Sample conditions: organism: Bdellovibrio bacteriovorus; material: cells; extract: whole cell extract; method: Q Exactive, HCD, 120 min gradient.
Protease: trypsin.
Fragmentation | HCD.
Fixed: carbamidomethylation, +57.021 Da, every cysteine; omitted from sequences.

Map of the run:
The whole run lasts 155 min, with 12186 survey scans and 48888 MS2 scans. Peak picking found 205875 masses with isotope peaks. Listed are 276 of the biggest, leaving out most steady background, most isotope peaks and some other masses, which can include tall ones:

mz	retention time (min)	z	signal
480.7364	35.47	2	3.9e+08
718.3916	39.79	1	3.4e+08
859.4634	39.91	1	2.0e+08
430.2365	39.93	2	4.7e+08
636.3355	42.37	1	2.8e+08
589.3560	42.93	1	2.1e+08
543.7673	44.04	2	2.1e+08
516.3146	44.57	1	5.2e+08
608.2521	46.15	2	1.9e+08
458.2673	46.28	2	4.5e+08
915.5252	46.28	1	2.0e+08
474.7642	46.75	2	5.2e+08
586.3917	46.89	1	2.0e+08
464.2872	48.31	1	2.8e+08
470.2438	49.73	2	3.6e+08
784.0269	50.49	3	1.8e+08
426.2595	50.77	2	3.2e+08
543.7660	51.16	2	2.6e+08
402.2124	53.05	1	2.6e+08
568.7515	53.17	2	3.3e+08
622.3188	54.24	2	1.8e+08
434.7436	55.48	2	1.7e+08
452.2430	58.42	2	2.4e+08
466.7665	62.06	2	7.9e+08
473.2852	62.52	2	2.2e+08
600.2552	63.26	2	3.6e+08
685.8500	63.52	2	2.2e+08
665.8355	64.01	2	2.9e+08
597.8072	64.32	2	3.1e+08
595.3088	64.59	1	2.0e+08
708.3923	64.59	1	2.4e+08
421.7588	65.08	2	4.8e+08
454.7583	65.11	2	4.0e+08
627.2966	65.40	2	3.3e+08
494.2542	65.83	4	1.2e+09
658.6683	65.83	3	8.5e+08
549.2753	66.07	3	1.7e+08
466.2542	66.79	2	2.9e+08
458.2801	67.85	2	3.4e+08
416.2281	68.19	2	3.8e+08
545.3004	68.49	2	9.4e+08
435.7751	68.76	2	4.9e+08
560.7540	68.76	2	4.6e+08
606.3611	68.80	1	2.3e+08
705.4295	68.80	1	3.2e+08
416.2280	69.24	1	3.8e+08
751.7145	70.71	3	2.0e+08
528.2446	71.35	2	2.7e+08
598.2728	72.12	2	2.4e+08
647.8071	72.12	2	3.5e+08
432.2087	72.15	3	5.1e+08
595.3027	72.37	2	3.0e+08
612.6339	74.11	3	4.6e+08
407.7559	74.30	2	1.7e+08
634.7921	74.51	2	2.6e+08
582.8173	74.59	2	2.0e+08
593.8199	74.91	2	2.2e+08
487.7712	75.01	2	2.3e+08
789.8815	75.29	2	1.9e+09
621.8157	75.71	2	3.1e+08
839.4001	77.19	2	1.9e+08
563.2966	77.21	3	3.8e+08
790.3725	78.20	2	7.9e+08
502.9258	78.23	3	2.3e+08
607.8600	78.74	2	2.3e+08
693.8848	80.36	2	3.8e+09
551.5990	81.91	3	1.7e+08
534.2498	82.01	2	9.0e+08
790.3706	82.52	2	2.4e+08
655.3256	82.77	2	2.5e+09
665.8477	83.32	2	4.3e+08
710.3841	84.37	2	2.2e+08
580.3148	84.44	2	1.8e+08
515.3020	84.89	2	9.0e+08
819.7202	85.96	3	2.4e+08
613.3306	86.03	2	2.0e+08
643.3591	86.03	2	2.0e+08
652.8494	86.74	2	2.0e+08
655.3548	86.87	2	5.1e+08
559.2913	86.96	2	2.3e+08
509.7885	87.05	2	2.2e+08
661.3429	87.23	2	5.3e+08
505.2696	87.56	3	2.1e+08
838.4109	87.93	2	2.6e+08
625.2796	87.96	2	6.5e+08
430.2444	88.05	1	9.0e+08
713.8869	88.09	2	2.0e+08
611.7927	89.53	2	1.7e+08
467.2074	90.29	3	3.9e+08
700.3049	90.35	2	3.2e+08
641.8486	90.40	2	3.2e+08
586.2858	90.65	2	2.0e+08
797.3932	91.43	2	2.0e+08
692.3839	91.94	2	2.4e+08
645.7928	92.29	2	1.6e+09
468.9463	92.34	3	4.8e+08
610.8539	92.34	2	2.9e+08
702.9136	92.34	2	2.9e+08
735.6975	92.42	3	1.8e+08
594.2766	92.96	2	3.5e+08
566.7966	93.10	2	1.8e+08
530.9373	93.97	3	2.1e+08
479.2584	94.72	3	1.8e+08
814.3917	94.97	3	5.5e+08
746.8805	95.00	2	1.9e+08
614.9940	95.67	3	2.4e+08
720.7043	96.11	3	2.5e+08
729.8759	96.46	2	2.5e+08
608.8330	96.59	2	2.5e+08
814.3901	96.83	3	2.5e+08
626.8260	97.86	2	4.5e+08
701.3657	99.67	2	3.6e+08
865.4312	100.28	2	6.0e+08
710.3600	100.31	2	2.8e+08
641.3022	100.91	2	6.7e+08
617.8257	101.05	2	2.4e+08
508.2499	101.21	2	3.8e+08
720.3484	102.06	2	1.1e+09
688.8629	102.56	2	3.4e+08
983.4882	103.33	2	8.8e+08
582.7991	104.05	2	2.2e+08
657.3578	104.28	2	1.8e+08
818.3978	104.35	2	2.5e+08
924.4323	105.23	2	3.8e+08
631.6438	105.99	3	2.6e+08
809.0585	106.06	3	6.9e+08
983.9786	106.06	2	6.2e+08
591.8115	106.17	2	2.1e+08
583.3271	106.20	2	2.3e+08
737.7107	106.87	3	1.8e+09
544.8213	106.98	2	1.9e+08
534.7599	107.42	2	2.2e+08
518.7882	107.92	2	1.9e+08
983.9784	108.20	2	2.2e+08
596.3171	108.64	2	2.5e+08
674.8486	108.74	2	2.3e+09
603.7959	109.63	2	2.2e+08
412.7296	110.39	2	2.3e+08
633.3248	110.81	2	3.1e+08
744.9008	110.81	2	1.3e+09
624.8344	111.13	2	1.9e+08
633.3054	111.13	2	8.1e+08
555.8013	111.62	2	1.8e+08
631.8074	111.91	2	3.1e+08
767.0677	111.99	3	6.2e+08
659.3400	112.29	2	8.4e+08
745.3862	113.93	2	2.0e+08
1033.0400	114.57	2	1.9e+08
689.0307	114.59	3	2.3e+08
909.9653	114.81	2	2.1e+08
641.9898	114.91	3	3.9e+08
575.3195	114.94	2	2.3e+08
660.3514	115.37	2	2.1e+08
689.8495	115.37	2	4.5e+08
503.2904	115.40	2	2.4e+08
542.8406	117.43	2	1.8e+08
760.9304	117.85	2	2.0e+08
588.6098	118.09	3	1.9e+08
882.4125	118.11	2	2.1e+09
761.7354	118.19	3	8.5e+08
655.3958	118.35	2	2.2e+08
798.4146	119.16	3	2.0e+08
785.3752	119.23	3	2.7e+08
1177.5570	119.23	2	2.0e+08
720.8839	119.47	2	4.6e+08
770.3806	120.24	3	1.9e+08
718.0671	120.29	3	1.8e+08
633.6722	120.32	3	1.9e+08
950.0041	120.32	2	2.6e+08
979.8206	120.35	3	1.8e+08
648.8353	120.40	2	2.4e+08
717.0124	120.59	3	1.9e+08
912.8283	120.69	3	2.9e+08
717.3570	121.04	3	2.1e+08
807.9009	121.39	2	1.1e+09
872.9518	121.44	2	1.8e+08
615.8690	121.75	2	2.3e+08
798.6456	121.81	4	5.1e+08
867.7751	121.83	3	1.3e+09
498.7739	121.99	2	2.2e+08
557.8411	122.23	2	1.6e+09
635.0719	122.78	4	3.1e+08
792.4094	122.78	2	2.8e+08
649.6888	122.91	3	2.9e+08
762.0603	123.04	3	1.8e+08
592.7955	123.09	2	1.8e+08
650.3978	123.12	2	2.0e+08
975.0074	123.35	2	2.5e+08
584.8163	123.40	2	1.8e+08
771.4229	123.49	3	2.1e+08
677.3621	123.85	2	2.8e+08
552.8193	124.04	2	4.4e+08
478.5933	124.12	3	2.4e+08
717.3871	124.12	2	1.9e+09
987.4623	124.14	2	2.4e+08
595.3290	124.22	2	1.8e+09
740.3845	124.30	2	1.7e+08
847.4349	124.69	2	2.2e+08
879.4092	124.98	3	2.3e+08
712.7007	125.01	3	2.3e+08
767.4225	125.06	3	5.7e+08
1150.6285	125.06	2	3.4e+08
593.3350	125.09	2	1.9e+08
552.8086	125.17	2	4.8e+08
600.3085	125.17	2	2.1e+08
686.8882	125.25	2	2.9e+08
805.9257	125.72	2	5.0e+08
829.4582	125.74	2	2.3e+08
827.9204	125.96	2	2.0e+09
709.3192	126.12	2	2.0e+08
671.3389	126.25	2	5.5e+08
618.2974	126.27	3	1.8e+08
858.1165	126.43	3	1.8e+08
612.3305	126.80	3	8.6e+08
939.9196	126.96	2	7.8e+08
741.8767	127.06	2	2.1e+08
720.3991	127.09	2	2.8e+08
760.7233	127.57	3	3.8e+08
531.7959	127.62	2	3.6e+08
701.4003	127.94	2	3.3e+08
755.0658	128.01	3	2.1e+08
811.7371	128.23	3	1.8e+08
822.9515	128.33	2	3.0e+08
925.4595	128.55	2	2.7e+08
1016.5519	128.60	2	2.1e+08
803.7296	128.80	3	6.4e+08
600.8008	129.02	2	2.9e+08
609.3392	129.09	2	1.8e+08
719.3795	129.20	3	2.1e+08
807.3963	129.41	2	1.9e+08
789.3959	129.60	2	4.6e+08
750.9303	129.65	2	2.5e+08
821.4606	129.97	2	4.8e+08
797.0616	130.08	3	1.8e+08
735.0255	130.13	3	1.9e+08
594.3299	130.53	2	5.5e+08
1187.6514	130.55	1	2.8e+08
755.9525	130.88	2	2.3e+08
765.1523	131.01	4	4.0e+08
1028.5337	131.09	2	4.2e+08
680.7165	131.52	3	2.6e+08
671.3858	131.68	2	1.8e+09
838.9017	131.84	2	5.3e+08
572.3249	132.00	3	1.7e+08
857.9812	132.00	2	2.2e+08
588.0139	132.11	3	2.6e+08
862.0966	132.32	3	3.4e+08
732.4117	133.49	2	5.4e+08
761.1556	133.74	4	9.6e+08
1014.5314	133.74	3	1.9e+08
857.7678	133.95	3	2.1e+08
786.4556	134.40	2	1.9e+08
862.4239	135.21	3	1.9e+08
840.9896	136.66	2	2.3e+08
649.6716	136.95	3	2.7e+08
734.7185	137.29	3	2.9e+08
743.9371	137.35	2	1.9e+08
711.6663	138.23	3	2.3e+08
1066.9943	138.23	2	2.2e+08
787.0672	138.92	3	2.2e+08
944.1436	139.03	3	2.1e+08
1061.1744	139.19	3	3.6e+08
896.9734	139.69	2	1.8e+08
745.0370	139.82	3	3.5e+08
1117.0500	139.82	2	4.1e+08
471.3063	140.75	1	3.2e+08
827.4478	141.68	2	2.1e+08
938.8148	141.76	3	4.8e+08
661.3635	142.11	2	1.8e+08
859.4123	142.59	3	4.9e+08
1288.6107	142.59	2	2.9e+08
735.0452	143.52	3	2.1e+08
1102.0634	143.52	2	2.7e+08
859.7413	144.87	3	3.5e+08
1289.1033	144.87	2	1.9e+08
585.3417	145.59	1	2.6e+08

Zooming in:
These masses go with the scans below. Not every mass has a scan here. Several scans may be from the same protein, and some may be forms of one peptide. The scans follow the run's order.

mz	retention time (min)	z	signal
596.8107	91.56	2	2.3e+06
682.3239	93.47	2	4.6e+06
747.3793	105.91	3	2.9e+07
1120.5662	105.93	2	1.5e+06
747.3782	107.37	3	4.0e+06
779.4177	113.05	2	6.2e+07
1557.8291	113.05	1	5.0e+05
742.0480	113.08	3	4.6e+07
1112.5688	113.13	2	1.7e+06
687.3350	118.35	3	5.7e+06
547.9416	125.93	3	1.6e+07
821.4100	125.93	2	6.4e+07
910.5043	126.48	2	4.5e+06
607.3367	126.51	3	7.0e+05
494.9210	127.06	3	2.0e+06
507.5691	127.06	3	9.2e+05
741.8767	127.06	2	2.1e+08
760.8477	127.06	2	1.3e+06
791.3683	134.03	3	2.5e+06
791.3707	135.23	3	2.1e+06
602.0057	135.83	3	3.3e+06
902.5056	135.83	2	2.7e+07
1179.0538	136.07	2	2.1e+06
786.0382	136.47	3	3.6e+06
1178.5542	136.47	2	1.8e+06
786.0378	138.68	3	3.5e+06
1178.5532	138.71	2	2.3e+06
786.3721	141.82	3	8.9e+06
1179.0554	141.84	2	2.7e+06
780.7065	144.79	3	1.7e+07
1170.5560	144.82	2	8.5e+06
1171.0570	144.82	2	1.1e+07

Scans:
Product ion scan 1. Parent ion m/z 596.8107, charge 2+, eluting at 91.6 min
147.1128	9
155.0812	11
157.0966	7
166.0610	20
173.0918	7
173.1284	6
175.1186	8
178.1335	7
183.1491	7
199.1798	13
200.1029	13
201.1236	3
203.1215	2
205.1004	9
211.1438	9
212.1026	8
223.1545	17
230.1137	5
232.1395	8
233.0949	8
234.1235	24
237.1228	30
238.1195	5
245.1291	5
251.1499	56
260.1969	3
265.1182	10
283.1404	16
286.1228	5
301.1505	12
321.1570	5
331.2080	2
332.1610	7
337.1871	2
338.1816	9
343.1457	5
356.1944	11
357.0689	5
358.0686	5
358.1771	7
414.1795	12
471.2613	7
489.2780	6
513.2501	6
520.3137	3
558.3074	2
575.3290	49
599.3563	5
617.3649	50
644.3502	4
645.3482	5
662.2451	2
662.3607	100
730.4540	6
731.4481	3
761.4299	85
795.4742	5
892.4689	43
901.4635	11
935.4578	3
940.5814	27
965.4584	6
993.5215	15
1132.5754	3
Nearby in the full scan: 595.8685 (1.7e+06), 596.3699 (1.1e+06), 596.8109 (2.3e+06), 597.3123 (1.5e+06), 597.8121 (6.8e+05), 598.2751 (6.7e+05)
Top candidate: AGATMVSPFVGR [99%]
Annotation:
175.1186: y1
232.1395: y2
331.2080: y3
575.3290: y5
662.3607: y6
761.4299: y7
892.4689: y8
993.5215: y9
200.1029: b3
301.1505: b4
558.3074: y5-NH3
644.3502: y6-H2O
283.1404: b4-H2O
414.1795: b5-H2O
513.2501: b6-H2O
155.0812: internal-AT-H2O
157.0966: internal-VG
173.0918: internal-AT
205.1004: internal-TM-CO
212.1026: internal-GAT-H2O
230.1137: internal-GAT
233.0949: internal-TM
245.1291: internal-PF
332.1610: internal-TMV

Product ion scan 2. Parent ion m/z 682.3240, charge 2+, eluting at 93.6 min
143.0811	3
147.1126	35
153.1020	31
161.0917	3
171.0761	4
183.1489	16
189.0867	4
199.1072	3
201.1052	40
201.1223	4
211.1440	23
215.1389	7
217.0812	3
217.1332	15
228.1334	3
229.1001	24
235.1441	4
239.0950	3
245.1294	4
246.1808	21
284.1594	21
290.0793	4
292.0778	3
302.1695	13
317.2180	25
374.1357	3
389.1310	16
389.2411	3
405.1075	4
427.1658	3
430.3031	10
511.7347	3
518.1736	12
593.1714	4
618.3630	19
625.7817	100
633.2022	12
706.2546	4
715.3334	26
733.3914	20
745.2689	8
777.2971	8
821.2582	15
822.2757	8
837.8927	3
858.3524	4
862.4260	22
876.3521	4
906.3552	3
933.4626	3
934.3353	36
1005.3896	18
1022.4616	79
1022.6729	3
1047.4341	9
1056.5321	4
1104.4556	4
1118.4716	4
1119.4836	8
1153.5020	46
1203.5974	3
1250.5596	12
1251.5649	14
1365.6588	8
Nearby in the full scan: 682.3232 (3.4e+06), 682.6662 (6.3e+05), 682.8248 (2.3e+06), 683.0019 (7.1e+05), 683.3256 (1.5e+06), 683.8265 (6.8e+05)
Top candidate: IPMCEDGMIAVK [99%]
Annotation:
147.1126: y1
246.1808: y2
317.2180: y3
430.3031: y4
618.3630: y6
733.3914: y7
862.4260: y8
1022.4616: y9
511.7347: y9²⁺
1153.5020: y10
1250.5596: y11
625.7817: y11²⁺
211.1440: b2
1047.4341: b9
1118.4716: b10
183.1489: a2
201.1052: internal-PM-CO
229.1001: internal-PM
245.1294: internal-MI
290.0793: internal-CE
292.0778: internal-MC
389.1310: internal-PMC
405.1075: internal-CED
518.1736: internal-PMCE
633.2022: internal-PMCED
1251.5649: y11+i

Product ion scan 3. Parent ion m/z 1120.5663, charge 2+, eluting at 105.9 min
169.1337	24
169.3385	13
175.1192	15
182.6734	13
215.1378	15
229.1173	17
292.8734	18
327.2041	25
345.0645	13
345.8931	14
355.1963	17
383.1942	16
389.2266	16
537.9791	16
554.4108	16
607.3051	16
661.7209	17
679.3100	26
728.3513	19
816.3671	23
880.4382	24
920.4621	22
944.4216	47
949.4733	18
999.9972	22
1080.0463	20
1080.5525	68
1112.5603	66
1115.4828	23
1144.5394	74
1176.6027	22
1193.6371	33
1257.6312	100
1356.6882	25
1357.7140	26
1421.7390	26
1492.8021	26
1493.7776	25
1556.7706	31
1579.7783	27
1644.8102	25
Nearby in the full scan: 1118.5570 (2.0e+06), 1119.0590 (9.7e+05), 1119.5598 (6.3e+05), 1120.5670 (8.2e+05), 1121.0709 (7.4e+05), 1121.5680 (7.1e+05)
Top candidate: EITGPVSAEVISLQHEEM[Oxidation]VR [90%]
Annotation:
175.1192: y1
679.3100: y5
816.3671: y6
944.4216: y7
1144.5394: y9
1257.6312: y10
1356.6882: y11
1556.7706: y13
920.4621: y16²⁺
1421.7390: y12-CH4SO
383.1942: b4-H2O
215.1378: a2
355.1963: internal-TGPV

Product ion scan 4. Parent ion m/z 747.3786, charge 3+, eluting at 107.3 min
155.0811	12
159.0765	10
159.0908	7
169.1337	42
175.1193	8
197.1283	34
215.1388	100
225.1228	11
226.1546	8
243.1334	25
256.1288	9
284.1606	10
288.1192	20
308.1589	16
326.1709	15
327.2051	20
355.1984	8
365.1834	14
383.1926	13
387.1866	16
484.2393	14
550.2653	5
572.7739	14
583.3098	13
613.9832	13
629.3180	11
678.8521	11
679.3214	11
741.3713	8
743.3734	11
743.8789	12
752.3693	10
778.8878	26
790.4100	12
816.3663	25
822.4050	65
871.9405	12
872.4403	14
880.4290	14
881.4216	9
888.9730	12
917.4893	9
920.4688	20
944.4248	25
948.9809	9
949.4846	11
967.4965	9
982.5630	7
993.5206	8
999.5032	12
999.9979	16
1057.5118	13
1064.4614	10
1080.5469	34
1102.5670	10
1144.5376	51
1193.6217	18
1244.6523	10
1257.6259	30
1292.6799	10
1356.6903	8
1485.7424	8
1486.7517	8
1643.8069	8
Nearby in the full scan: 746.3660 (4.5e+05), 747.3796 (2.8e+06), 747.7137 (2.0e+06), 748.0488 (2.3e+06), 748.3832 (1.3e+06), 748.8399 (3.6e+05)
Same neutral mass as scan 3, at another charge. The peaks in common include scan 3's y1, y6, y7, y9, y10, y11 and y16²⁺.
Top candidate: EITGPVSAEVISLQHEEM[Oxidation]VR [99%]
Annotation:
175.1193: y1
550.2653: y4
816.3663: y6
944.4248: y7
1057.5118: y8
1144.5376: y9
572.7739: y9²⁺
1257.6259: y10
629.3180: y10²⁺
1356.6903: y11
678.8521: y11²⁺
1485.7424: y12
743.3734: y12²⁺
778.8878: y13²⁺
1643.8069: y14
822.4050: y14²⁺
871.9405: y15²⁺
920.4688: y16²⁺
948.9809: y17²⁺
999.5032: y18²⁺
243.1334: b2
752.3693: y6-CH4SO
880.4290: y7-CH4SO
1080.5469: y9-CH4SO
1193.6217: y10-CH4SO
790.4100: y14-CH4SO²⁺
967.4965: y18-CH4SO²⁺
225.1228: b2-H2O
326.1709: b3-H2O
383.1926: b4-H2O
215.1388: a2
741.3713: precursor-H2O³⁺
155.0811: internal-GP
159.0765: internal-TG
169.1337: internal-PV-CO
197.1283: internal-PV
256.1288: internal-TGP
284.1606: internal-PVS
288.1192: internal-SAE
355.1984: internal-TGPV
387.1866: internal-VSAE
484.2393: internal-PVSAE
583.3098: internal-PVSAEV
743.8789: y12²⁺+i
872.4403: y15²⁺+i
949.4846: y17²⁺+i
999.9979: y18²⁺+i
1486.7517: y12+i

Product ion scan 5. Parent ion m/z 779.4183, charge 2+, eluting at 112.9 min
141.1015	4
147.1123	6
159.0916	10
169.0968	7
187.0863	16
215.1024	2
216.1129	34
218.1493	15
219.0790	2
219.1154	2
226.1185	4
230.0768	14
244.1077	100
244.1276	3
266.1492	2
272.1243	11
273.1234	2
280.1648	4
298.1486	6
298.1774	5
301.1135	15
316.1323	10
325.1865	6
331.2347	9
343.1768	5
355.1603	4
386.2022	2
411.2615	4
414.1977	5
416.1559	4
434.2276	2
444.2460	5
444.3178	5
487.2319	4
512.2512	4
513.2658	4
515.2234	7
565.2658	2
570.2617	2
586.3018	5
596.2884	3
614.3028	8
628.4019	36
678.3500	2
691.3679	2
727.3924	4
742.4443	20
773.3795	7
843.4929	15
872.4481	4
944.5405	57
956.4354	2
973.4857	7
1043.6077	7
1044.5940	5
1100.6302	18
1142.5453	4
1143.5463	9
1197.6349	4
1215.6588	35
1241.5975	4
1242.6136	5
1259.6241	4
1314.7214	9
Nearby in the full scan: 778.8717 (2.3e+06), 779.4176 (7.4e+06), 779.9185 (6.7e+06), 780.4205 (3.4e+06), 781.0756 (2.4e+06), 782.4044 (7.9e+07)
Top candidate: GWVDGVTTNPSLIAK [99%]
Annotation:
147.1123: y1
218.1493: y2
331.2347: y3
444.3178: y4
628.4019: y6
742.4443: y7
843.4929: y8
944.5405: y9
1043.6077: y10
1100.6302: y11
1215.6588: y12
1314.7214: y13
244.1077: b2
343.1768: b3
515.2234: b5
216.1129: a2
487.2319: a5
215.1024: internal-VD
272.1243: internal-VDG
280.1648: internal-PSL-H2O
298.1774: internal-PSL
411.2615: internal-PSLI
414.1977: internal-TTNP
159.0916: imm. W

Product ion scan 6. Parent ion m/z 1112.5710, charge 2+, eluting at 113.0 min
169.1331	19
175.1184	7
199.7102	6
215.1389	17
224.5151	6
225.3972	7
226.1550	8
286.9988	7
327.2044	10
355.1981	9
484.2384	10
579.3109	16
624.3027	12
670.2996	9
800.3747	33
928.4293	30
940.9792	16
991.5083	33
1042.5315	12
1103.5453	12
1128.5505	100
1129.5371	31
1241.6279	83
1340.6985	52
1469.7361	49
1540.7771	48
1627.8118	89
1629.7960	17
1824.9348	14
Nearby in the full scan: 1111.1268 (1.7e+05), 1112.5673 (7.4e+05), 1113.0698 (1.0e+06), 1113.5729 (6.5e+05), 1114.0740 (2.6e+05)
Against scan 4, this peptide measures about 15.99 Da lighter. The peaks in common include that scan's y1. Shifted by that mass: scan 4's y6 to 800.3747, y7 to 928.4293, y9 to 1128.5505, y10 to 1241.6279, y11 to 1340.6985.
Top candidate: EITGPVSAEVISLQHEEMVR [99%]
Annotation:
175.1184: y1
800.3747: y6
928.4293: y7
1128.5505: y9
1241.6279: y10
1340.6985: y11
1469.7361: y12
1540.7771: y13
1627.8118: y14
940.9792: y17²⁺
991.5083: y18²⁺
579.3109: b6-H2O
215.1389: a2
355.1981: internal-TGPV
484.2384: internal-PVSAE

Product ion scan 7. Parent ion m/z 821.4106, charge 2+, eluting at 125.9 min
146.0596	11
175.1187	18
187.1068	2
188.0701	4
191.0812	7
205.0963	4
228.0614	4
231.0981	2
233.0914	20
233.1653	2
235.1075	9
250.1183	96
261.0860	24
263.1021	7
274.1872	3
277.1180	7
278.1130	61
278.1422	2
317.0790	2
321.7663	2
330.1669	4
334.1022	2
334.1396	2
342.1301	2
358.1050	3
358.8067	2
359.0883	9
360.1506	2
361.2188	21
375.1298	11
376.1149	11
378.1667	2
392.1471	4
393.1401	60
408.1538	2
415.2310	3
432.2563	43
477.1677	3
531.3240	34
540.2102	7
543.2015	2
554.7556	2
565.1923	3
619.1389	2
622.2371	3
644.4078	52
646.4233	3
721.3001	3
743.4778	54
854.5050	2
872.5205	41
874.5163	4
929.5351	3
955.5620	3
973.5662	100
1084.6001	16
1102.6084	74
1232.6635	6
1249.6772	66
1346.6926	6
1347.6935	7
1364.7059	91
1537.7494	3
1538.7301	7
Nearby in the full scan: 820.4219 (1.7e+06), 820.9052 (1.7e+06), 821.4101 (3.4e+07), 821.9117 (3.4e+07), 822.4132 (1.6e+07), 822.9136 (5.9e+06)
Top candidate: NYDFETEVLVASVR [99%]
Annotation:
175.1187: y1
274.1872: y2
361.2188: y3
432.2563: y4
531.3240: y5
644.4078: y6
743.4778: y7
872.5205: y8
973.5662: y9
1102.6084: y10
1249.6772: y11
1364.7059: y12
278.1130: b2
393.1401: b3
540.2102: b4
415.2310: y4-NH3
854.5050: y8-H2O
955.5620: y9-H2O
1084.6001: y10-H2O
1346.6926: y12-H2O
261.0860: b2-NH3
375.1298: b3-H2O
376.1149: b3-NH3
250.1183: a2
187.1068: internal-SV
231.0981: internal-ET
235.1075: internal-DF-CO
263.1021: internal-DF
277.1180: internal-FE
330.1669: internal-TEV
378.1667: internal-FET
392.1471: internal-DFE
1347.6935: y12-H2O+i

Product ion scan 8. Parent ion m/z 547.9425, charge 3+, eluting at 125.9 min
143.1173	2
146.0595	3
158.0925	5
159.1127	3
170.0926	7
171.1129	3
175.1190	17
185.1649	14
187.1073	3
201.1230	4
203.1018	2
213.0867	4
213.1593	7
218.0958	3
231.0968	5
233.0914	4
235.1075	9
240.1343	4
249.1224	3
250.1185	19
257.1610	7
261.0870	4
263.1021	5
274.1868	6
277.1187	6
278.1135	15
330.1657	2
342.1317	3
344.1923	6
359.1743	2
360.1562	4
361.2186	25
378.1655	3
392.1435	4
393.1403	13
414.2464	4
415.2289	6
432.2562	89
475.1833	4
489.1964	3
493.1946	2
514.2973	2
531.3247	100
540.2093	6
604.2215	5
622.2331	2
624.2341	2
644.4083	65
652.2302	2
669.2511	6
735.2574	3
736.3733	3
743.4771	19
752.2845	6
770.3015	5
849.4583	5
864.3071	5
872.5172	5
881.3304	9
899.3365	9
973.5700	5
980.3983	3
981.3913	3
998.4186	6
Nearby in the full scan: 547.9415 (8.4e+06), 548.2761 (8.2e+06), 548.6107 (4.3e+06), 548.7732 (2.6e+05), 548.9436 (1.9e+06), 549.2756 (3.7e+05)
Same neutral mass as scan 7, at another charge and at about the same time. Shared peaks include that scan's y2, y3, y4, y5, y6, y7, y8 and y9.
Top candidate: NYDFETEVLVASVR [99%]
Annotation:
175.1190: y1
274.1868: y2
361.2186: y3
432.2562: y4
531.3247: y5
644.4083: y6
743.4771: y7
872.5172: y8
973.5700: y9
278.1135: b2
393.1403: b3
540.2093: b4
669.2511: b5
770.3015: b6
899.3365: b7
998.4186: b8
158.0925: y1-NH3
257.1610: y2-NH3
344.1923: y3-NH3
414.2464: y4-H2O
415.2289: y4-NH3
514.2973: y5-NH3
261.0870: b2-NH3
652.2302: b5-NH3
752.2845: b6-H2O
881.3304: b7-H2O
980.3983: b8-H2O
981.3913: b8-NH3
250.1185: a2
143.1173: internal-VA-CO
159.1127: internal-SV-CO
171.1129: internal-VA
185.1649: internal-VL-CO
187.1073: internal-SV
203.1018: internal-ET-CO
213.0867: internal-ET-H2O
213.1593: internal-VL
231.0968: internal-ET
235.1075: internal-DF-CO
249.1224: internal-FE-CO
263.1021: internal-DF
277.1187: internal-FE
330.1657: internal-TEV
360.1562: internal-FET-H2O
378.1655: internal-FET
392.1435: internal-DFE
493.1946: internal-DFET

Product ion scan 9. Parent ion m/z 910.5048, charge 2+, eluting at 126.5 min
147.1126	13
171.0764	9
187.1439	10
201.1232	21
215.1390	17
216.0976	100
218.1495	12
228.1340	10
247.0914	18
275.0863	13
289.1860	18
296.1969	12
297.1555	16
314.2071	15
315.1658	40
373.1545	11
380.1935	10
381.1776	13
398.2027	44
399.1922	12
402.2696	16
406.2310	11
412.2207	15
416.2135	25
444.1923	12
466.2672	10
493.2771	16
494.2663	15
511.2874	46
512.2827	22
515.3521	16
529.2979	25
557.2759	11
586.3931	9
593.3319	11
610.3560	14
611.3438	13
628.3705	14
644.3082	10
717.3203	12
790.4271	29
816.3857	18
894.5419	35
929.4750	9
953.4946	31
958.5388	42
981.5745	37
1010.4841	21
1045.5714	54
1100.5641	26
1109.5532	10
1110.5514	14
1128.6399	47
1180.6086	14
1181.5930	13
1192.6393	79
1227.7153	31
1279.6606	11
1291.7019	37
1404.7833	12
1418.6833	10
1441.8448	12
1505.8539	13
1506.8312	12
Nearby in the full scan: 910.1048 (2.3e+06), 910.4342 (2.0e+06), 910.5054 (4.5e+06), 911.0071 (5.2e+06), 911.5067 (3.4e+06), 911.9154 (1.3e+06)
Top candidate: TNVTLVFSPM[Oxidation]QALLAAK [99%]
Annotation:
147.1126: y1
218.1495: y2
289.1860: y3
402.2696: y4
515.3521: y5
586.3931: y6
958.5388: y9
1045.5714: y10
1192.6393: y11
1291.7019: y12
1404.7833: y13
216.0976: b2
315.1658: b3
416.2135: b4
529.2979: b5
628.3705: b6
201.1232: y2-NH3
894.5419: y9-CH4SO
981.5745: y10-CH4SO
1128.6399: y11-CH4SO
1227.7153: y12-CH4SO
1441.8448: y14-CH4SO
297.1555: b3-H2O
398.2027: b4-H2O
511.2874: b5-H2O
610.3560: b6-H2O
611.3438: b6-NH3
187.1439: internal-TL-CO
215.1390: internal-TL
296.1969: internal-VTL-H2O
314.2071: internal-VTL
373.1545: internal-PM[Oxidation]Q
444.1923: internal-PM[Oxidation]QA
557.2759: internal-PM[Oxidation]QAL

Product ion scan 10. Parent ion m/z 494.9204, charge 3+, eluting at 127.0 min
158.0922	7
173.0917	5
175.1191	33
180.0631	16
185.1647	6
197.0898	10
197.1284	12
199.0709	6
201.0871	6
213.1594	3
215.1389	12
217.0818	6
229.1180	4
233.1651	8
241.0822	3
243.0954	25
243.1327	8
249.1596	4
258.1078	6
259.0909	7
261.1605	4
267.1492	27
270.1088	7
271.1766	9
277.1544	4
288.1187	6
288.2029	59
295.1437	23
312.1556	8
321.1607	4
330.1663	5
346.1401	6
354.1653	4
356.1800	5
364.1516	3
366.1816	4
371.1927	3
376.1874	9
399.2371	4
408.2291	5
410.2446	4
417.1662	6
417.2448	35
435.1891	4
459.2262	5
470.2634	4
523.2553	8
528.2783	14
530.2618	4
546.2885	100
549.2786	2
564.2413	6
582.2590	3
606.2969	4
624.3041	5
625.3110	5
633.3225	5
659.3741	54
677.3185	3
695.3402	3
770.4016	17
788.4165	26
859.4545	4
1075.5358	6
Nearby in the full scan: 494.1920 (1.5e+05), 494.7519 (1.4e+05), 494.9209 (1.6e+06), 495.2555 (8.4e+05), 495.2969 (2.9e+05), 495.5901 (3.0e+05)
Top candidate: FFIDTAEIEEIR [99%]
Annotation:
175.1191: y1
288.2029: y2
417.2448: y3
546.2885: y4
659.3741: y5
788.4165: y6
859.4545: y7
1075.5358: y9
295.1437: b2
408.2291: b3
523.2553: b4
624.3041: b5
695.3402: b6
158.0922: y1-NH3
271.1766: y2-NH3
399.2371: y3-H2O
528.2783: y4-H2O
770.4016: y6-H2O
606.2969: b5-H2O
267.1492: a2
173.0917: internal-TA
199.0709: internal-DT-H2O
201.0871: internal-AE
215.1389: internal-EI-CO
217.0818: internal-DT
229.1180: internal-ID
233.1651: internal-FI-CO
241.0822: internal-EE-H2O
243.1327: internal-EI
259.0909: internal-EE
261.1605: internal-FI
270.1088: internal-DTA-H2O
288.1187: internal-DTA
312.1556: internal-IDT-H2O
330.1663: internal-IDT
376.1874: internal-FID

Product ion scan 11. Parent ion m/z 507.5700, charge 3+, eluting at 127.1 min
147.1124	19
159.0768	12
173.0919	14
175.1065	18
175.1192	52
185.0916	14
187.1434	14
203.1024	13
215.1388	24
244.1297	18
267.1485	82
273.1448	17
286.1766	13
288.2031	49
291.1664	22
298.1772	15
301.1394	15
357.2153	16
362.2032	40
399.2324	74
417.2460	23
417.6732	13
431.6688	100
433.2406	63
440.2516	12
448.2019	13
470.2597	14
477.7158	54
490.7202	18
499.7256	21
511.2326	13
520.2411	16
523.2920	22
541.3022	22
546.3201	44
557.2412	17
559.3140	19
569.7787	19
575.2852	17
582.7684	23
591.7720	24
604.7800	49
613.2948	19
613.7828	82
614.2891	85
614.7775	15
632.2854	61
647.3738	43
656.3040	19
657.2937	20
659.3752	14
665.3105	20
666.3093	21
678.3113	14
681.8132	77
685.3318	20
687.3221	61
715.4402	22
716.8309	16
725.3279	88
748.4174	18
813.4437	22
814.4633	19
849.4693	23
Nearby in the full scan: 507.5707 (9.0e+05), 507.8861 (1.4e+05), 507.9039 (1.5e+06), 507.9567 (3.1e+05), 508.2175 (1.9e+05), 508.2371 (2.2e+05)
Relative to scan 10, the neutral mass is about 37.95 Da heavier. The peaks in common include scan 10's y1, y2, y3 and y5.
Top candidate: FFIDTAEIEEIR + a calcium ion in place of two protons (+37.947 Da) (site open) [90%]
Annotation:
175.1192: y1
288.2031: y2
417.2460: y3
659.3752: y5
499.7256: y8²⁺
557.2412: y9²⁺
613.7828: y10²⁺
687.3221: y11²⁺
399.2324: y3-H2O
490.7202: y8-H2O²⁺
604.7800: y10-H2O²⁺
678.3113: y11-H2O²⁺
267.1485: a2
614.2891: y10²⁺+i

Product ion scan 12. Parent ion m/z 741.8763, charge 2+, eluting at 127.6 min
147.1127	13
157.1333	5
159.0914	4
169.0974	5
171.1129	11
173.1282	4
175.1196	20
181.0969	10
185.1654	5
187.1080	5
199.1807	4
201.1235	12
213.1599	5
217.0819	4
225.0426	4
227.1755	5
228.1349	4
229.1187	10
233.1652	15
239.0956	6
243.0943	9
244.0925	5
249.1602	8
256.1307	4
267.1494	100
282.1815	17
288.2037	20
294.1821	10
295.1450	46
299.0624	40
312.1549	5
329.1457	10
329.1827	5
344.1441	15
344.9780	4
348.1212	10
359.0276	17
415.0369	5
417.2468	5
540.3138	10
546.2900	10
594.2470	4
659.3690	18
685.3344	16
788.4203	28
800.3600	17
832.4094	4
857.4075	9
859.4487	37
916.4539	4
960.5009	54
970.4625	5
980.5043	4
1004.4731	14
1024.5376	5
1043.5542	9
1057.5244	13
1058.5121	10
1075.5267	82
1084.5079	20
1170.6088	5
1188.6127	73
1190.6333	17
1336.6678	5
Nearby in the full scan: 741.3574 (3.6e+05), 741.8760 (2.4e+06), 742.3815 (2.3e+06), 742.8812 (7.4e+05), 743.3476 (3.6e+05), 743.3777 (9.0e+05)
Same neutral mass as scan 10, in a different charge state. The peaks in common include that scan's y1, y2, y3, y4, y5, y6, y7 and y9.
Top candidate: FFIDTAEIEEIR [99%]
Annotation:
175.1196: y1
288.2037: y2
417.2468: y3
546.2900: y4
659.3690: y5
788.4203: y6
859.4487: y7
960.5009: y8
1075.5267: y9
1188.6127: y10
295.1450: b2
1057.5244: y9-H2O
1058.5121: y9-NH3
1170.6088: y10-H2O
267.1494: a2
201.1235: internal-ID-CO
217.0819: internal-DT
229.1187: internal-ID

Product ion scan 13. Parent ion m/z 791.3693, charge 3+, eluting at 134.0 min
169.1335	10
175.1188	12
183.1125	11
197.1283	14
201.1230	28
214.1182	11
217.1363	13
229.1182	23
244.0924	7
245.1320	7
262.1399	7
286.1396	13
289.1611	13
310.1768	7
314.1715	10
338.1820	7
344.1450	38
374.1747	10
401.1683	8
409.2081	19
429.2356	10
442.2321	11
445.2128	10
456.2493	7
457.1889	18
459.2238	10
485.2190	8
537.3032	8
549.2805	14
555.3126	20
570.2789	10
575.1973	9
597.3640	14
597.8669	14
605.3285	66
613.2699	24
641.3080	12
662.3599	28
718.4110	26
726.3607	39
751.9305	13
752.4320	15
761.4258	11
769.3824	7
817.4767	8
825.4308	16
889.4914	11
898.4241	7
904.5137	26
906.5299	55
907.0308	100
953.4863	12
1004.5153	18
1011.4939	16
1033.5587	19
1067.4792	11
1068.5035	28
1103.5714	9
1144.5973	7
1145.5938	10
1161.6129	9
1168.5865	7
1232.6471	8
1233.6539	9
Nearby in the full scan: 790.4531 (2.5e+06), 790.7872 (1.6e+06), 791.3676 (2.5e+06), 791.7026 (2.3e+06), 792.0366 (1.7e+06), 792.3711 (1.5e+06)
Top candidate: LDDIGVEGMQM[Oxidation]VDQVIQM[Oxidation]YR [60%]; alternatively LDDIGVEGM[Oxidation]QMVDQVIQM[Oxidation]YR [40%]
These differ only in where the modification sits.
Annotation, taking the likeliest candidate:
175.1188: y1
338.1820: y2
485.2190: y3
613.2699: y4
726.3607: y5
825.4308: y6
953.4863: y7
1068.5035: y8
229.1182: b2
344.1450: b3
549.2805: y4-CH4SO
662.3599: y5-CH4SO
761.4258: y6-CH4SO
889.4914: y7-CH4SO
1004.5153: y8-CH4SO
201.1230: a2
286.1396: internal-DIG
401.1683: internal-DDIG
442.2321: internal-VDQV

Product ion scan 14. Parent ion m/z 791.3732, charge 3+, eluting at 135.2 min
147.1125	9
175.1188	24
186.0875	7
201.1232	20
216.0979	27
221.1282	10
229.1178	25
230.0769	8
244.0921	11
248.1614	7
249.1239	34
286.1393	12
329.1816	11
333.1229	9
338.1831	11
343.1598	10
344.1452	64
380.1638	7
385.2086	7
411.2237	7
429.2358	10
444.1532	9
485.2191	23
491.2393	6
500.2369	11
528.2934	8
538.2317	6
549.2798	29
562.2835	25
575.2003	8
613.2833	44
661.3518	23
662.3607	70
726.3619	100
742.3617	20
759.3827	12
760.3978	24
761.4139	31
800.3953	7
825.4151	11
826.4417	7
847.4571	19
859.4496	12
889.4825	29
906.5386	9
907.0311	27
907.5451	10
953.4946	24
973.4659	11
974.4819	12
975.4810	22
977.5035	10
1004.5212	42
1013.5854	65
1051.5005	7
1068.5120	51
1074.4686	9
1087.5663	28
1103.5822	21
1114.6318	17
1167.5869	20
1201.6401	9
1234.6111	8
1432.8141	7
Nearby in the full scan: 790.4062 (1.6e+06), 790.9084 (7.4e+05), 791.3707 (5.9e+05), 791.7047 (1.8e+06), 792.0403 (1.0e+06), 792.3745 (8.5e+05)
Top candidate: LDDIGVEGM[Oxidation]QMVDQVIQM[Oxidation]YR [80%]; alternatively LDDIGVEGMQM[Oxidation]VDQVIQM[Oxidation]YR [20%]
These differ only in where the modification sits.
Annotation, taking the likeliest candidate:
175.1188: y1
338.1831: y2
485.2191: y3
613.2833: y4
726.3619: y5
825.4151: y6
953.4946: y7
1068.5120: y8
1167.5869: y9
229.1178: b2
344.1452: b3
742.3617: b7
1074.4686: b10
549.2798: y4-CH4SO
662.3607: y5-CH4SO
1004.5212: y8-CH4SO
1051.5005: y8-NH3
1103.5822: y9-CH4SO
201.1232: a2
286.1393: internal-DIG
333.1229: internal-GM[Oxidation]Q
343.1598: internal-VDQ
385.2086: internal-DIGV

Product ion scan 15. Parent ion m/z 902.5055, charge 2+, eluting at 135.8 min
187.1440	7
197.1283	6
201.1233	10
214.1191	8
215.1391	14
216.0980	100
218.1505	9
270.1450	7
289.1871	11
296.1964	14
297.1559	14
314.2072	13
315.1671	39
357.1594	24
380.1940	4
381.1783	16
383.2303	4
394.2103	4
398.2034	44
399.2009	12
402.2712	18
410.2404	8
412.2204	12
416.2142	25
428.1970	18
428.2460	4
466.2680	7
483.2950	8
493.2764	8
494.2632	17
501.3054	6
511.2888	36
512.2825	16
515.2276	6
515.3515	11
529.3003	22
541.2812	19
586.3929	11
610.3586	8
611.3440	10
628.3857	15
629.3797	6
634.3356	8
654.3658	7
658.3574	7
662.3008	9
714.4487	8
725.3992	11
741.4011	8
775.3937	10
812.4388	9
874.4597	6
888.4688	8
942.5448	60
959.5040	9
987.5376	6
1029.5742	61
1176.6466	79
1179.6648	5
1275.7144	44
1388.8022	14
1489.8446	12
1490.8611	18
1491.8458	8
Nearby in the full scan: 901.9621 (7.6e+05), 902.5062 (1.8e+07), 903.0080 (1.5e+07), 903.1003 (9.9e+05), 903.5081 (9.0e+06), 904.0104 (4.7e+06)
Against scan 9, the neutral mass is about 16.00 Da lighter. Recurring here: scan 9's b3, b4, b5, y2, y3, y4, y5 and y6. Moved by the same mass: scan 9's y9 to 942.5448, y10 to 1029.5742, y11 to 1176.6466, y12 to 1275.7144, y13 to 1388.8022.
Top candidate: TNVTLVFSPMQALLAAK [99%]
Annotation:
218.1505: y2
289.1871: y3
402.2712: y4
515.3515: y5
586.3929: y6
714.4487: y7
942.5448: y9
1029.5742: y10
1176.6466: y11
1275.7144: y12
1388.8022: y13
1489.8446: y14
216.0980: b2
315.1671: b3
416.2142: b4
529.3003: b5
201.1233: y2-NH3
297.1559: b3-H2O
398.2034: b4-H2O
511.2888: b5-H2O
610.3586: b6-H2O
611.3440: b6-NH3
501.3054: a5
187.1440: internal-TL-CO
197.1283: internal-TL-H2O
214.1191: internal-NV
215.1391: internal-TL
296.1964: internal-VTL-H2O
314.2072: internal-VTL
357.1594: internal-PMQ
428.1970: internal-PMQA
541.2812: internal-PMQAL
654.3658: internal-PMQALL

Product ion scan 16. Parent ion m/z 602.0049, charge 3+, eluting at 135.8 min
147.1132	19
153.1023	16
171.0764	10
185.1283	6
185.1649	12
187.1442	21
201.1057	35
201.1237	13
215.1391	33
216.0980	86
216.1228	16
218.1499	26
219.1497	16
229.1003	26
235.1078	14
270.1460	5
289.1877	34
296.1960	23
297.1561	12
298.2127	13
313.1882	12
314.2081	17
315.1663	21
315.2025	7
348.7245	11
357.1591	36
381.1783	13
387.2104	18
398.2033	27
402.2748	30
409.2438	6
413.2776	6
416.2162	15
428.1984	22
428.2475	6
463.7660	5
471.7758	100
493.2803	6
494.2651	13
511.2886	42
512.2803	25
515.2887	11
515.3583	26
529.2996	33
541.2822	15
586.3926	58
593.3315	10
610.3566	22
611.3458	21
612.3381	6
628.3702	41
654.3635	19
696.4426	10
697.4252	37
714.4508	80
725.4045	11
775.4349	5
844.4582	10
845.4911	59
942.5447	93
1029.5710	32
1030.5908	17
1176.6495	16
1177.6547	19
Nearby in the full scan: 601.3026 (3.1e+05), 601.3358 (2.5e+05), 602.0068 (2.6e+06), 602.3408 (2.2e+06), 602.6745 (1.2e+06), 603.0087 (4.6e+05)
Same neutral mass as scan 15, in a different charge state and at about the same time. Recurring here: scan 15's y3, y4, y5, y6, y7, y9, y10 and y11.
Top candidate: TNVTLVFSPMQALLAAK [99%]
Annotation:
147.1132: y1
218.1499: y2
289.1877: y3
402.2748: y4
515.3583: y5
586.3926: y6
714.4508: y7
845.4911: y8
942.5447: y9
471.7758: y9²⁺
1029.5710: y10
515.2887: y10²⁺
1176.6495: y11
216.0980: b2
315.1663: b3
416.2162: b4
529.2996: b5
628.3702: b6
775.4349: b7
201.1237: y2-NH3
697.4252: y7-NH3
297.1561: b3-H2O
398.2033: b4-H2O
511.2886: b5-H2O
610.3566: b6-H2O
611.3458: b6-NH3
844.4582: b8-H2O
185.1283: internal-AL
187.1442: internal-TL-CO
201.1057: internal-PM-CO
215.1391: internal-TL
229.1003: internal-PM
235.1078: internal-FS
296.1960: internal-VTL-H2O
298.2127: internal-ALL
313.1882: internal-QAL
314.2081: internal-VTL
357.1591: internal-PMQ
413.2776: internal-VTLV
428.1984: internal-PMQA
428.2475: internal-NVTL
541.2822: internal-PMQAL
654.3635: internal-PMQALL
1177.6547: y11+i

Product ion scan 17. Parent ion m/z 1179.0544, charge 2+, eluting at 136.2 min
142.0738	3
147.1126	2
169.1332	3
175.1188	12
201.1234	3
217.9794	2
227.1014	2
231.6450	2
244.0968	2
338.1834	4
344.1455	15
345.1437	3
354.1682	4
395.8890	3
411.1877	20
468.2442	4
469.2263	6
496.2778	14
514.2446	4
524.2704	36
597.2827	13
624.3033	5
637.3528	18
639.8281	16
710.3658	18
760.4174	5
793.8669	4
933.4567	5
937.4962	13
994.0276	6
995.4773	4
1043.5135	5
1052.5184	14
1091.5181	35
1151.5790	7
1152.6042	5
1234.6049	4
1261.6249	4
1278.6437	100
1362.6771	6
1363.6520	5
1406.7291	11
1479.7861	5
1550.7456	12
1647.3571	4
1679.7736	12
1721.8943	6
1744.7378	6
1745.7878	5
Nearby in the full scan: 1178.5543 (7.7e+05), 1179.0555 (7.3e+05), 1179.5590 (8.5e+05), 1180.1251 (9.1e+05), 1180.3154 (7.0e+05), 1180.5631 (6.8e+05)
Top candidate: LDDIGVEGM[Oxidation]QMVDQVIQMYR isolated at M+1 [70%]; alternatively LDDIGVEGMQM[Oxidation]VDQVIQMYR isolated at M+1 [30%]
These differ only in where the modification sits.
Annotation, taking the likeliest candidate:
175.1188: y1
338.1834: y2
469.2263: y3
597.2827: y4
710.3658: y5
937.4962: y7
1052.5184: y8
1151.5790: y9
344.1455: b3
514.2446: b5
1550.7456: y13-CH4SO
201.1234: a2

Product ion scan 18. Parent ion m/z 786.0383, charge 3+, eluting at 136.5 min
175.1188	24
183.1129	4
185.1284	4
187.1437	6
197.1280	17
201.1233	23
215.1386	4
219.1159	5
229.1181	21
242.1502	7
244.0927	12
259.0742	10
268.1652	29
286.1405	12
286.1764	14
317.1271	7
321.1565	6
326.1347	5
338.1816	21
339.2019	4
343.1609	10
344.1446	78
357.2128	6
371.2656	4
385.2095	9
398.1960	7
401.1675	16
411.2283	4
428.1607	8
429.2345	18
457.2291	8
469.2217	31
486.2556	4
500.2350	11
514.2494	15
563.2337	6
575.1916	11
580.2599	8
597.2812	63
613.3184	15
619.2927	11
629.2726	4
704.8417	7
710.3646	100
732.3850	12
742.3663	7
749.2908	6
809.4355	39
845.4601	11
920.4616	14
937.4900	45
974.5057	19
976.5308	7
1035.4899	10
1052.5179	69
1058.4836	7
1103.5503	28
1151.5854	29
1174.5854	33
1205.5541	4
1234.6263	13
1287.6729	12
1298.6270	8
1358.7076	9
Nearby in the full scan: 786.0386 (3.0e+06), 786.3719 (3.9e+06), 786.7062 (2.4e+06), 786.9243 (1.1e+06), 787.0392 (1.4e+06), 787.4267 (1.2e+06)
Top candidate: LDDIGVEGMQM[Oxidation]VDQVIQMYR [98%]
Annotation:
175.1188: y1
338.1816: y2
469.2217: y3
597.2812: y4
710.3646: y5
809.4355: y6
937.4900: y7
1052.5179: y8
1151.5854: y9
1298.6270: y10
229.1181: b2
344.1446: b3
457.2291: b4
514.2494: b5
613.3184: b6
742.3663: b7
1058.4836: b10
321.1565: y2-NH3
580.2599: y4-NH3
920.4616: y7-NH3
1035.4899: y8-NH3
1234.6263: y10-CH4SO
704.8417: y11-H2O²⁺
326.1347: b3-H2O
201.1233: a2
429.2345: a4
486.2556: a5
242.1502: internal-IQ
244.0927: internal-DQ
286.1405: internal-DIG
317.1271: internal-GMQ
343.1609: internal-VDQ
385.2095: internal-DIGV
401.1675: internal-DDIG

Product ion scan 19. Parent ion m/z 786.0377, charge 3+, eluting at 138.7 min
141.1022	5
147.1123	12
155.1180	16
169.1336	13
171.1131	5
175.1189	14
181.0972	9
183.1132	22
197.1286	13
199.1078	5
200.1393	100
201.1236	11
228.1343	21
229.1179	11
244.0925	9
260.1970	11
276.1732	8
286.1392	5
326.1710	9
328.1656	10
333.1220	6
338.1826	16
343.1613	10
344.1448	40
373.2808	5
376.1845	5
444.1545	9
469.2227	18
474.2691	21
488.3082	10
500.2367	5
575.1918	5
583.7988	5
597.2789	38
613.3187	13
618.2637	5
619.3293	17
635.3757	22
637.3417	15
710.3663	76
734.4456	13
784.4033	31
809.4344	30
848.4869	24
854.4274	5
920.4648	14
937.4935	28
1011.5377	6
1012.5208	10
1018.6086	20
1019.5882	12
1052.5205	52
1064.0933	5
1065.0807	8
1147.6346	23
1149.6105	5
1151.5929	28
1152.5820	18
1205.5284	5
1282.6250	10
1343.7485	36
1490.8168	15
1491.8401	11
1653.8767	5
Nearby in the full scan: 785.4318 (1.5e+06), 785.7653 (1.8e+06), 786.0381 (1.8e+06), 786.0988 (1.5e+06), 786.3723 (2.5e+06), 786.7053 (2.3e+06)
Same precursor as scan 18, but 2 min later. A modification may sit on another residue here, which would move the fragments between the two sites. Recurring here: that scan's y2, y3, y4, y5, y6, y7, y8 and y9.
Top candidate: LDDIGVEGM[Oxidation]QMVDQVIQMYR [90%]; alternatively LDDIGVEGMQM[Oxidation]VDQVIQMYR [10%]
These differ only in where the modification sits.
Annotation, taking the likeliest candidate:
175.1189: y1
338.1826: y2
469.2227: y3
597.2789: y4
710.3663: y5
809.4344: y6
937.4935: y7
1052.5205: y8
1151.5929: y9
1282.6250: y10
229.1179: b2
344.1448: b3
613.3187: b6
1205.5284: b11
920.4648: y7-NH3
201.1236: a2
286.1392: internal-DIG
333.1220: internal-GM[Oxidation]Q
343.1613: internal-VDQ
Likely co-fragmented peptide: NLPTFKYFPVEGLNVFDLLK, 3+, precursor 785.43. Ions: y1 147.1123, b2 228.1343, y2 260.1970, y3 373.2808, y4 488.3082, y5 635.3757, y6 734.4456, y7 848.4869, y10 1147.6346, y12 1343.7485, y13 1490.8168

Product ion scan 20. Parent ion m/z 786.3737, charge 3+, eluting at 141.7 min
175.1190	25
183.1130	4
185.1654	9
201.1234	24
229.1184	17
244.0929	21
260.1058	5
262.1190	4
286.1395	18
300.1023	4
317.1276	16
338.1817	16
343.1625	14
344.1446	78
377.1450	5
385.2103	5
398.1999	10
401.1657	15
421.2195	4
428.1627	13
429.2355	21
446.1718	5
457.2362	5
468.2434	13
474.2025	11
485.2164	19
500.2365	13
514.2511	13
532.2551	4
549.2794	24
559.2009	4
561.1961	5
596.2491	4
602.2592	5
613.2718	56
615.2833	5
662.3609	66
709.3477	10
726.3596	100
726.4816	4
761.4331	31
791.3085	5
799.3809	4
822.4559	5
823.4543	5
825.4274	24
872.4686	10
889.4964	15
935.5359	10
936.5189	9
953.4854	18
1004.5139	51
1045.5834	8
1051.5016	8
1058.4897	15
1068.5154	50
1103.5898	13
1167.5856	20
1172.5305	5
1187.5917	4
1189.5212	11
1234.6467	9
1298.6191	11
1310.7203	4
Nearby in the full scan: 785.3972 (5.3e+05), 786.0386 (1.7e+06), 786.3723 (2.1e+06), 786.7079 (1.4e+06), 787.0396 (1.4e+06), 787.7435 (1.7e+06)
Top candidate: LDDIGVEGMQMVDQVIQM[Oxidation]YR isolated at M+1 [99%]
Annotation:
175.1190: y1
338.1817: y2
485.2164: y3
613.2718: y4
726.3596: y5
825.4274: y6
953.4854: y7
1068.5154: y8
1167.5856: y9
1298.6191: y10
229.1184: b2
344.1446: b3
514.2511: b5
799.3809: b8
1058.4897: b10
1189.5212: b11
421.2195: y3-CH4SO
549.2794: y4-CH4SO
596.2491: y4-NH3
662.3609: y5-CH4SO
761.4331: y6-CH4SO
1004.5139: y8-CH4SO
1103.5898: y9-CH4SO
201.1234: a2
244.0929: internal-DQ
260.1058: internal-MQ
286.1395: internal-DIG
317.1276: internal-GMQ
343.1625: internal-VDQ
385.2103: internal-DIGV
401.1657: internal-DDIG
446.1718: internal-EGMQ
474.2025: internal-QMVD

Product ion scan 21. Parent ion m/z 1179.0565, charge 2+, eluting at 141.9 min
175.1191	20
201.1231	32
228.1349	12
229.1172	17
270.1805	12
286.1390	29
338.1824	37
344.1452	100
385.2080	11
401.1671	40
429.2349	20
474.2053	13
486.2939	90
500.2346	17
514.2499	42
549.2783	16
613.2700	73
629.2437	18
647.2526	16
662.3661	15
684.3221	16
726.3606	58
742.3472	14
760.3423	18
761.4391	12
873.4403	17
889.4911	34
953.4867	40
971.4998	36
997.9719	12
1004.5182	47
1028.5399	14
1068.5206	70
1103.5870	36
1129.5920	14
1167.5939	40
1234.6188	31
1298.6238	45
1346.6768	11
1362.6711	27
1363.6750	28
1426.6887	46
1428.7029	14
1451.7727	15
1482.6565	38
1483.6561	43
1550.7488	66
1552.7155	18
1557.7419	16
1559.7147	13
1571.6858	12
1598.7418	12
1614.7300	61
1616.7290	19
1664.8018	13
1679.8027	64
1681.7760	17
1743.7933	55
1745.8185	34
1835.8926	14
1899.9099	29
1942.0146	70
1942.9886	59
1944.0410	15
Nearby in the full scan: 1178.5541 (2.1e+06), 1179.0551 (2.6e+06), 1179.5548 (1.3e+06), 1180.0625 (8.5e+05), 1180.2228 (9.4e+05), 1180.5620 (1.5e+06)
Top candidate: LDDIGVEGMQMVDQVIQM[Oxidation]YR isolated at M+1 [99%]
Annotation:
175.1191: y1
338.1824: y2
613.2700: y4
726.3606: y5
953.4867: y7
1068.5206: y8
1167.5939: y9
1298.6238: y10
1426.6887: y11
1557.7419: y12
1614.7300: y13
1743.7933: y14
1899.9099: y16
229.1172: b2
344.1452: b3
514.2499: b5
742.3472: b7
549.2783: y4-CH4SO
662.3661: y5-CH4SO
889.4911: y7-CH4SO
1004.5182: y8-CH4SO
1103.5870: y9-CH4SO
1234.6188: y10-CH4SO
1550.7488: y13-CH4SO
997.9719: y17-H2O²⁺
201.1231: a2
228.1349: internal-QV
270.1805: internal-IGV
286.1390: internal-DIG
385.2080: internal-DIGV
401.1671: internal-DDIG
474.2053: internal-QMVD

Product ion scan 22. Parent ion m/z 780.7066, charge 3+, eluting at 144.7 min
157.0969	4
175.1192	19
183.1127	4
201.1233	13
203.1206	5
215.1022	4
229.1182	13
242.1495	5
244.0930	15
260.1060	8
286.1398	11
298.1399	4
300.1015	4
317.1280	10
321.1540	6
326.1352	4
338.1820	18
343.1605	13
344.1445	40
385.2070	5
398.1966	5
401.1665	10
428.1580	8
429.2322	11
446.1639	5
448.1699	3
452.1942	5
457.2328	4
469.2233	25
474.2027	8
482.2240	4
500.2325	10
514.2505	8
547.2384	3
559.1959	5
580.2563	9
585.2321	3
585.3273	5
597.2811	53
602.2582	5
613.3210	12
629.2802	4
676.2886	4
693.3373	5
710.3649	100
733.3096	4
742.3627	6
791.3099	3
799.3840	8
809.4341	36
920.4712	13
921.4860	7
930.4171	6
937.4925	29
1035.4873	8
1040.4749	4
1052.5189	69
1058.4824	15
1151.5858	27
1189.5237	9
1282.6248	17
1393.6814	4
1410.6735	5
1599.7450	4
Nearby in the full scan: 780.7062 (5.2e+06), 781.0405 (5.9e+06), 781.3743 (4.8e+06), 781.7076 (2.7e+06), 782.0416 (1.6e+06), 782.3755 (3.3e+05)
Against scan 19, the neutral mass is about 15.99 Da lighter. Recurring here: that scan's y3, y4, y5, y6, y7, y8, y9 and y10. Moved by the same mass: that scan's b11 to 1189.5237.
Top candidate: LDDIGVEGMQMVDQVIQMYR [99%]
Annotation:
175.1192: y1
338.1820: y2
469.2233: y3
597.2811: y4
710.3649: y5
809.4341: y6
937.4925: y7
1052.5189: y8
1151.5858: y9
1282.6248: y10
229.1182: b2
344.1445: b3
457.2328: b4
514.2505: b5
613.3210: b6
742.3627: b7
799.3840: b8
930.4171: b9
1058.4824: b10
1189.5237: b11
321.1540: y2-NH3
452.1942: y3-NH3
580.2563: y4-NH3
693.3373: y5-NH3
920.4712: y7-NH3
1035.4873: y8-NH3
326.1352: b3-H2O
1040.4749: b10-H2O
201.1233: a2
429.2322: a4
585.3273: a6
157.0969: internal-GV
215.1022: internal-VD
242.1495: internal-IQ
244.0930: internal-DQ
260.1060: internal-MQ
286.1398: internal-DIG
317.1280: internal-GMQ
343.1605: internal-VDQ
385.2070: internal-DIGV
401.1665: internal-DDIG
448.1699: internal-GMQM
474.2027: internal-QMVD

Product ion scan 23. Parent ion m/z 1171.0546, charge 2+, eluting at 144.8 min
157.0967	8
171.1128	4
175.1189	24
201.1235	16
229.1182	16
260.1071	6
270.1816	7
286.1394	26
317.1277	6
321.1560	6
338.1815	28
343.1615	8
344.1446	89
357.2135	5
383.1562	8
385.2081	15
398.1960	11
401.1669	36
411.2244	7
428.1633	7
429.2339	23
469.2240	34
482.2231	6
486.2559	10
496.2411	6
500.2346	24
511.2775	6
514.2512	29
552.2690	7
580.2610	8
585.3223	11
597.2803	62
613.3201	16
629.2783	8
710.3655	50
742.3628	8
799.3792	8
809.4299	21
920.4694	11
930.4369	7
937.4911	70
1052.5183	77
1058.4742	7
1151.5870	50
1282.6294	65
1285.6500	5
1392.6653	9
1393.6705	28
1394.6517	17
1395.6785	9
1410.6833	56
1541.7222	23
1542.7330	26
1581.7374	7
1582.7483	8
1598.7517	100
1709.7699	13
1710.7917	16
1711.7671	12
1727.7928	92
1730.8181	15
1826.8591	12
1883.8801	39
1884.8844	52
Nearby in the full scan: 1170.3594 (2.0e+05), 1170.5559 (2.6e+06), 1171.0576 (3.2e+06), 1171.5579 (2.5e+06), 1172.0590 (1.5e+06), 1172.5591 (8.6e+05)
Top candidate: LDDIGVEGMQMVDQVIQMYR isolated at M+1 [99%]
Annotation:
175.1189: y1
338.1815: y2
469.2240: y3
597.2803: y4
710.3655: y5
809.4299: y6
937.4911: y7
1052.5183: y8
1151.5870: y9
1282.6294: y10
1410.6833: y11
1541.7222: y12
1598.7517: y13
1727.7928: y14
1826.8591: y15
1883.8801: y16
229.1182: b2
344.1446: b3
514.2512: b5
613.3201: b6
742.3628: b7
799.3792: b8
1058.4742: b10
321.1560: y2-NH3
920.4694: y7-NH3
1392.6653: y11-H2O
1393.6705: y11-NH3
1709.7699: y14-H2O
496.2411: b5-H2O
201.1235: a2
486.2559: a5
585.3223: a6
157.0967: internal-GV
171.1128: internal-IG
260.1071: internal-MQ
270.1816: internal-IGV
286.1394: internal-DIG
317.1277: internal-GMQ
343.1615: internal-VDQ
385.2081: internal-DIGV
401.1669: internal-DDIG
1542.7330: y12+i
1884.8844: y16+i

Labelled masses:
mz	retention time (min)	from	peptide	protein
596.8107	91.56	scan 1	AGATMVSPFVGR	tal
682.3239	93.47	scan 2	IPMCEDGMIAVK	tal
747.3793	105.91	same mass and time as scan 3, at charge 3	EITGPVSAEVISLQHEEM[Oxidation]VR	tal
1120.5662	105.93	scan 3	EITGPVSAEVISLQHEEM[Oxidation]VR	tal
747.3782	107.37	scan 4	EITGPVSAEVISLQHEEM[Oxidation]VR	tal
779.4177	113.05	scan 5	GWVDGVTTNPSLIAK	tal
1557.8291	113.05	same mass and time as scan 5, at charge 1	GWVDGVTTNPSLIAK	tal
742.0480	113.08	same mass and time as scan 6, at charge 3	EITGPVSAEVISLQHEEMVR	tal
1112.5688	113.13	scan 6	EITGPVSAEVISLQHEEMVR	tal
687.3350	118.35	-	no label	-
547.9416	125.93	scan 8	NYDFETEVLVASVR	tal
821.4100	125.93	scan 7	NYDFETEVLVASVR	tal
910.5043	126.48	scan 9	TNVTLVFSPM[Oxidation]QALLAAK	tal
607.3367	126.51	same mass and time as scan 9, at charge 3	TNVTLVFSPM[Oxidation]QALLAAK	tal
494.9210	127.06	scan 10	FFIDTAEIEEIR	tal
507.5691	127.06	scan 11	FFIDTAEIEEIR with a calcium ion in place of two protons (+37.947 Da); the site is not settled	tal
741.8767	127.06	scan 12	FFIDTAEIEEIR	tal
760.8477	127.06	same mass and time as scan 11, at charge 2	FFIDTAEIEEIR with a calcium ion in place of two protons (+37.947 Da); the site is not settled	tal
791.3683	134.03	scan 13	LDDIGVEGMQM[Oxidation]VDQVIQM[Oxidation]YR (site uncertain)	tal
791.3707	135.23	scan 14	LDDIGVEGM[Oxidation]QMVDQVIQM[Oxidation]YR (site uncertain)	tal
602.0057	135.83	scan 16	TNVTLVFSPMQALLAAK	tal
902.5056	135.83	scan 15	TNVTLVFSPMQALLAAK	tal
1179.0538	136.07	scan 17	LDDIGVEGM[Oxidation]QMVDQVIQMYR isolated at M+1 (site uncertain)	tal
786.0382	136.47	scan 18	LDDIGVEGMQM[Oxidation]VDQVIQMYR	tal
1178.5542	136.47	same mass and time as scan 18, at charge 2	LDDIGVEGMQM[Oxidation]VDQVIQMYR	tal
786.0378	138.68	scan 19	LDDIGVEGM[Oxidation]QMVDQVIQMYR (site uncertain)	tal
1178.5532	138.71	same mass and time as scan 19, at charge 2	LDDIGVEGM[Oxidation]QMVDQVIQMYR (site uncertain)	tal
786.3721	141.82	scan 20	LDDIGVEGMQMVDQVIQM[Oxidation]YR isolated at M+1	tal
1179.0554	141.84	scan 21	LDDIGVEGMQMVDQVIQM[Oxidation]YR isolated at M+1	tal
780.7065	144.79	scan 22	LDDIGVEGMQMVDQVIQMYR	tal
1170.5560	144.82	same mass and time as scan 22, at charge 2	LDDIGVEGMQMVDQVIQMYR	tal
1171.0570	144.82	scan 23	LDDIGVEGMQMVDQVIQMYR isolated at M+1	tal

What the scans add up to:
- Scans 1, 2, 3, 4, 5, 6, 7, 8, 9, 10, 11, 12, 13, 14, 15, 16, 17, 18, 19, 20, 21, 22 and 23: 8 peptides of Probable transaldolase (tal, Q6MRM6). These scans cover residues 3-14, 20-34, 49-68, 84-95 and 104-166 of its 215 residues.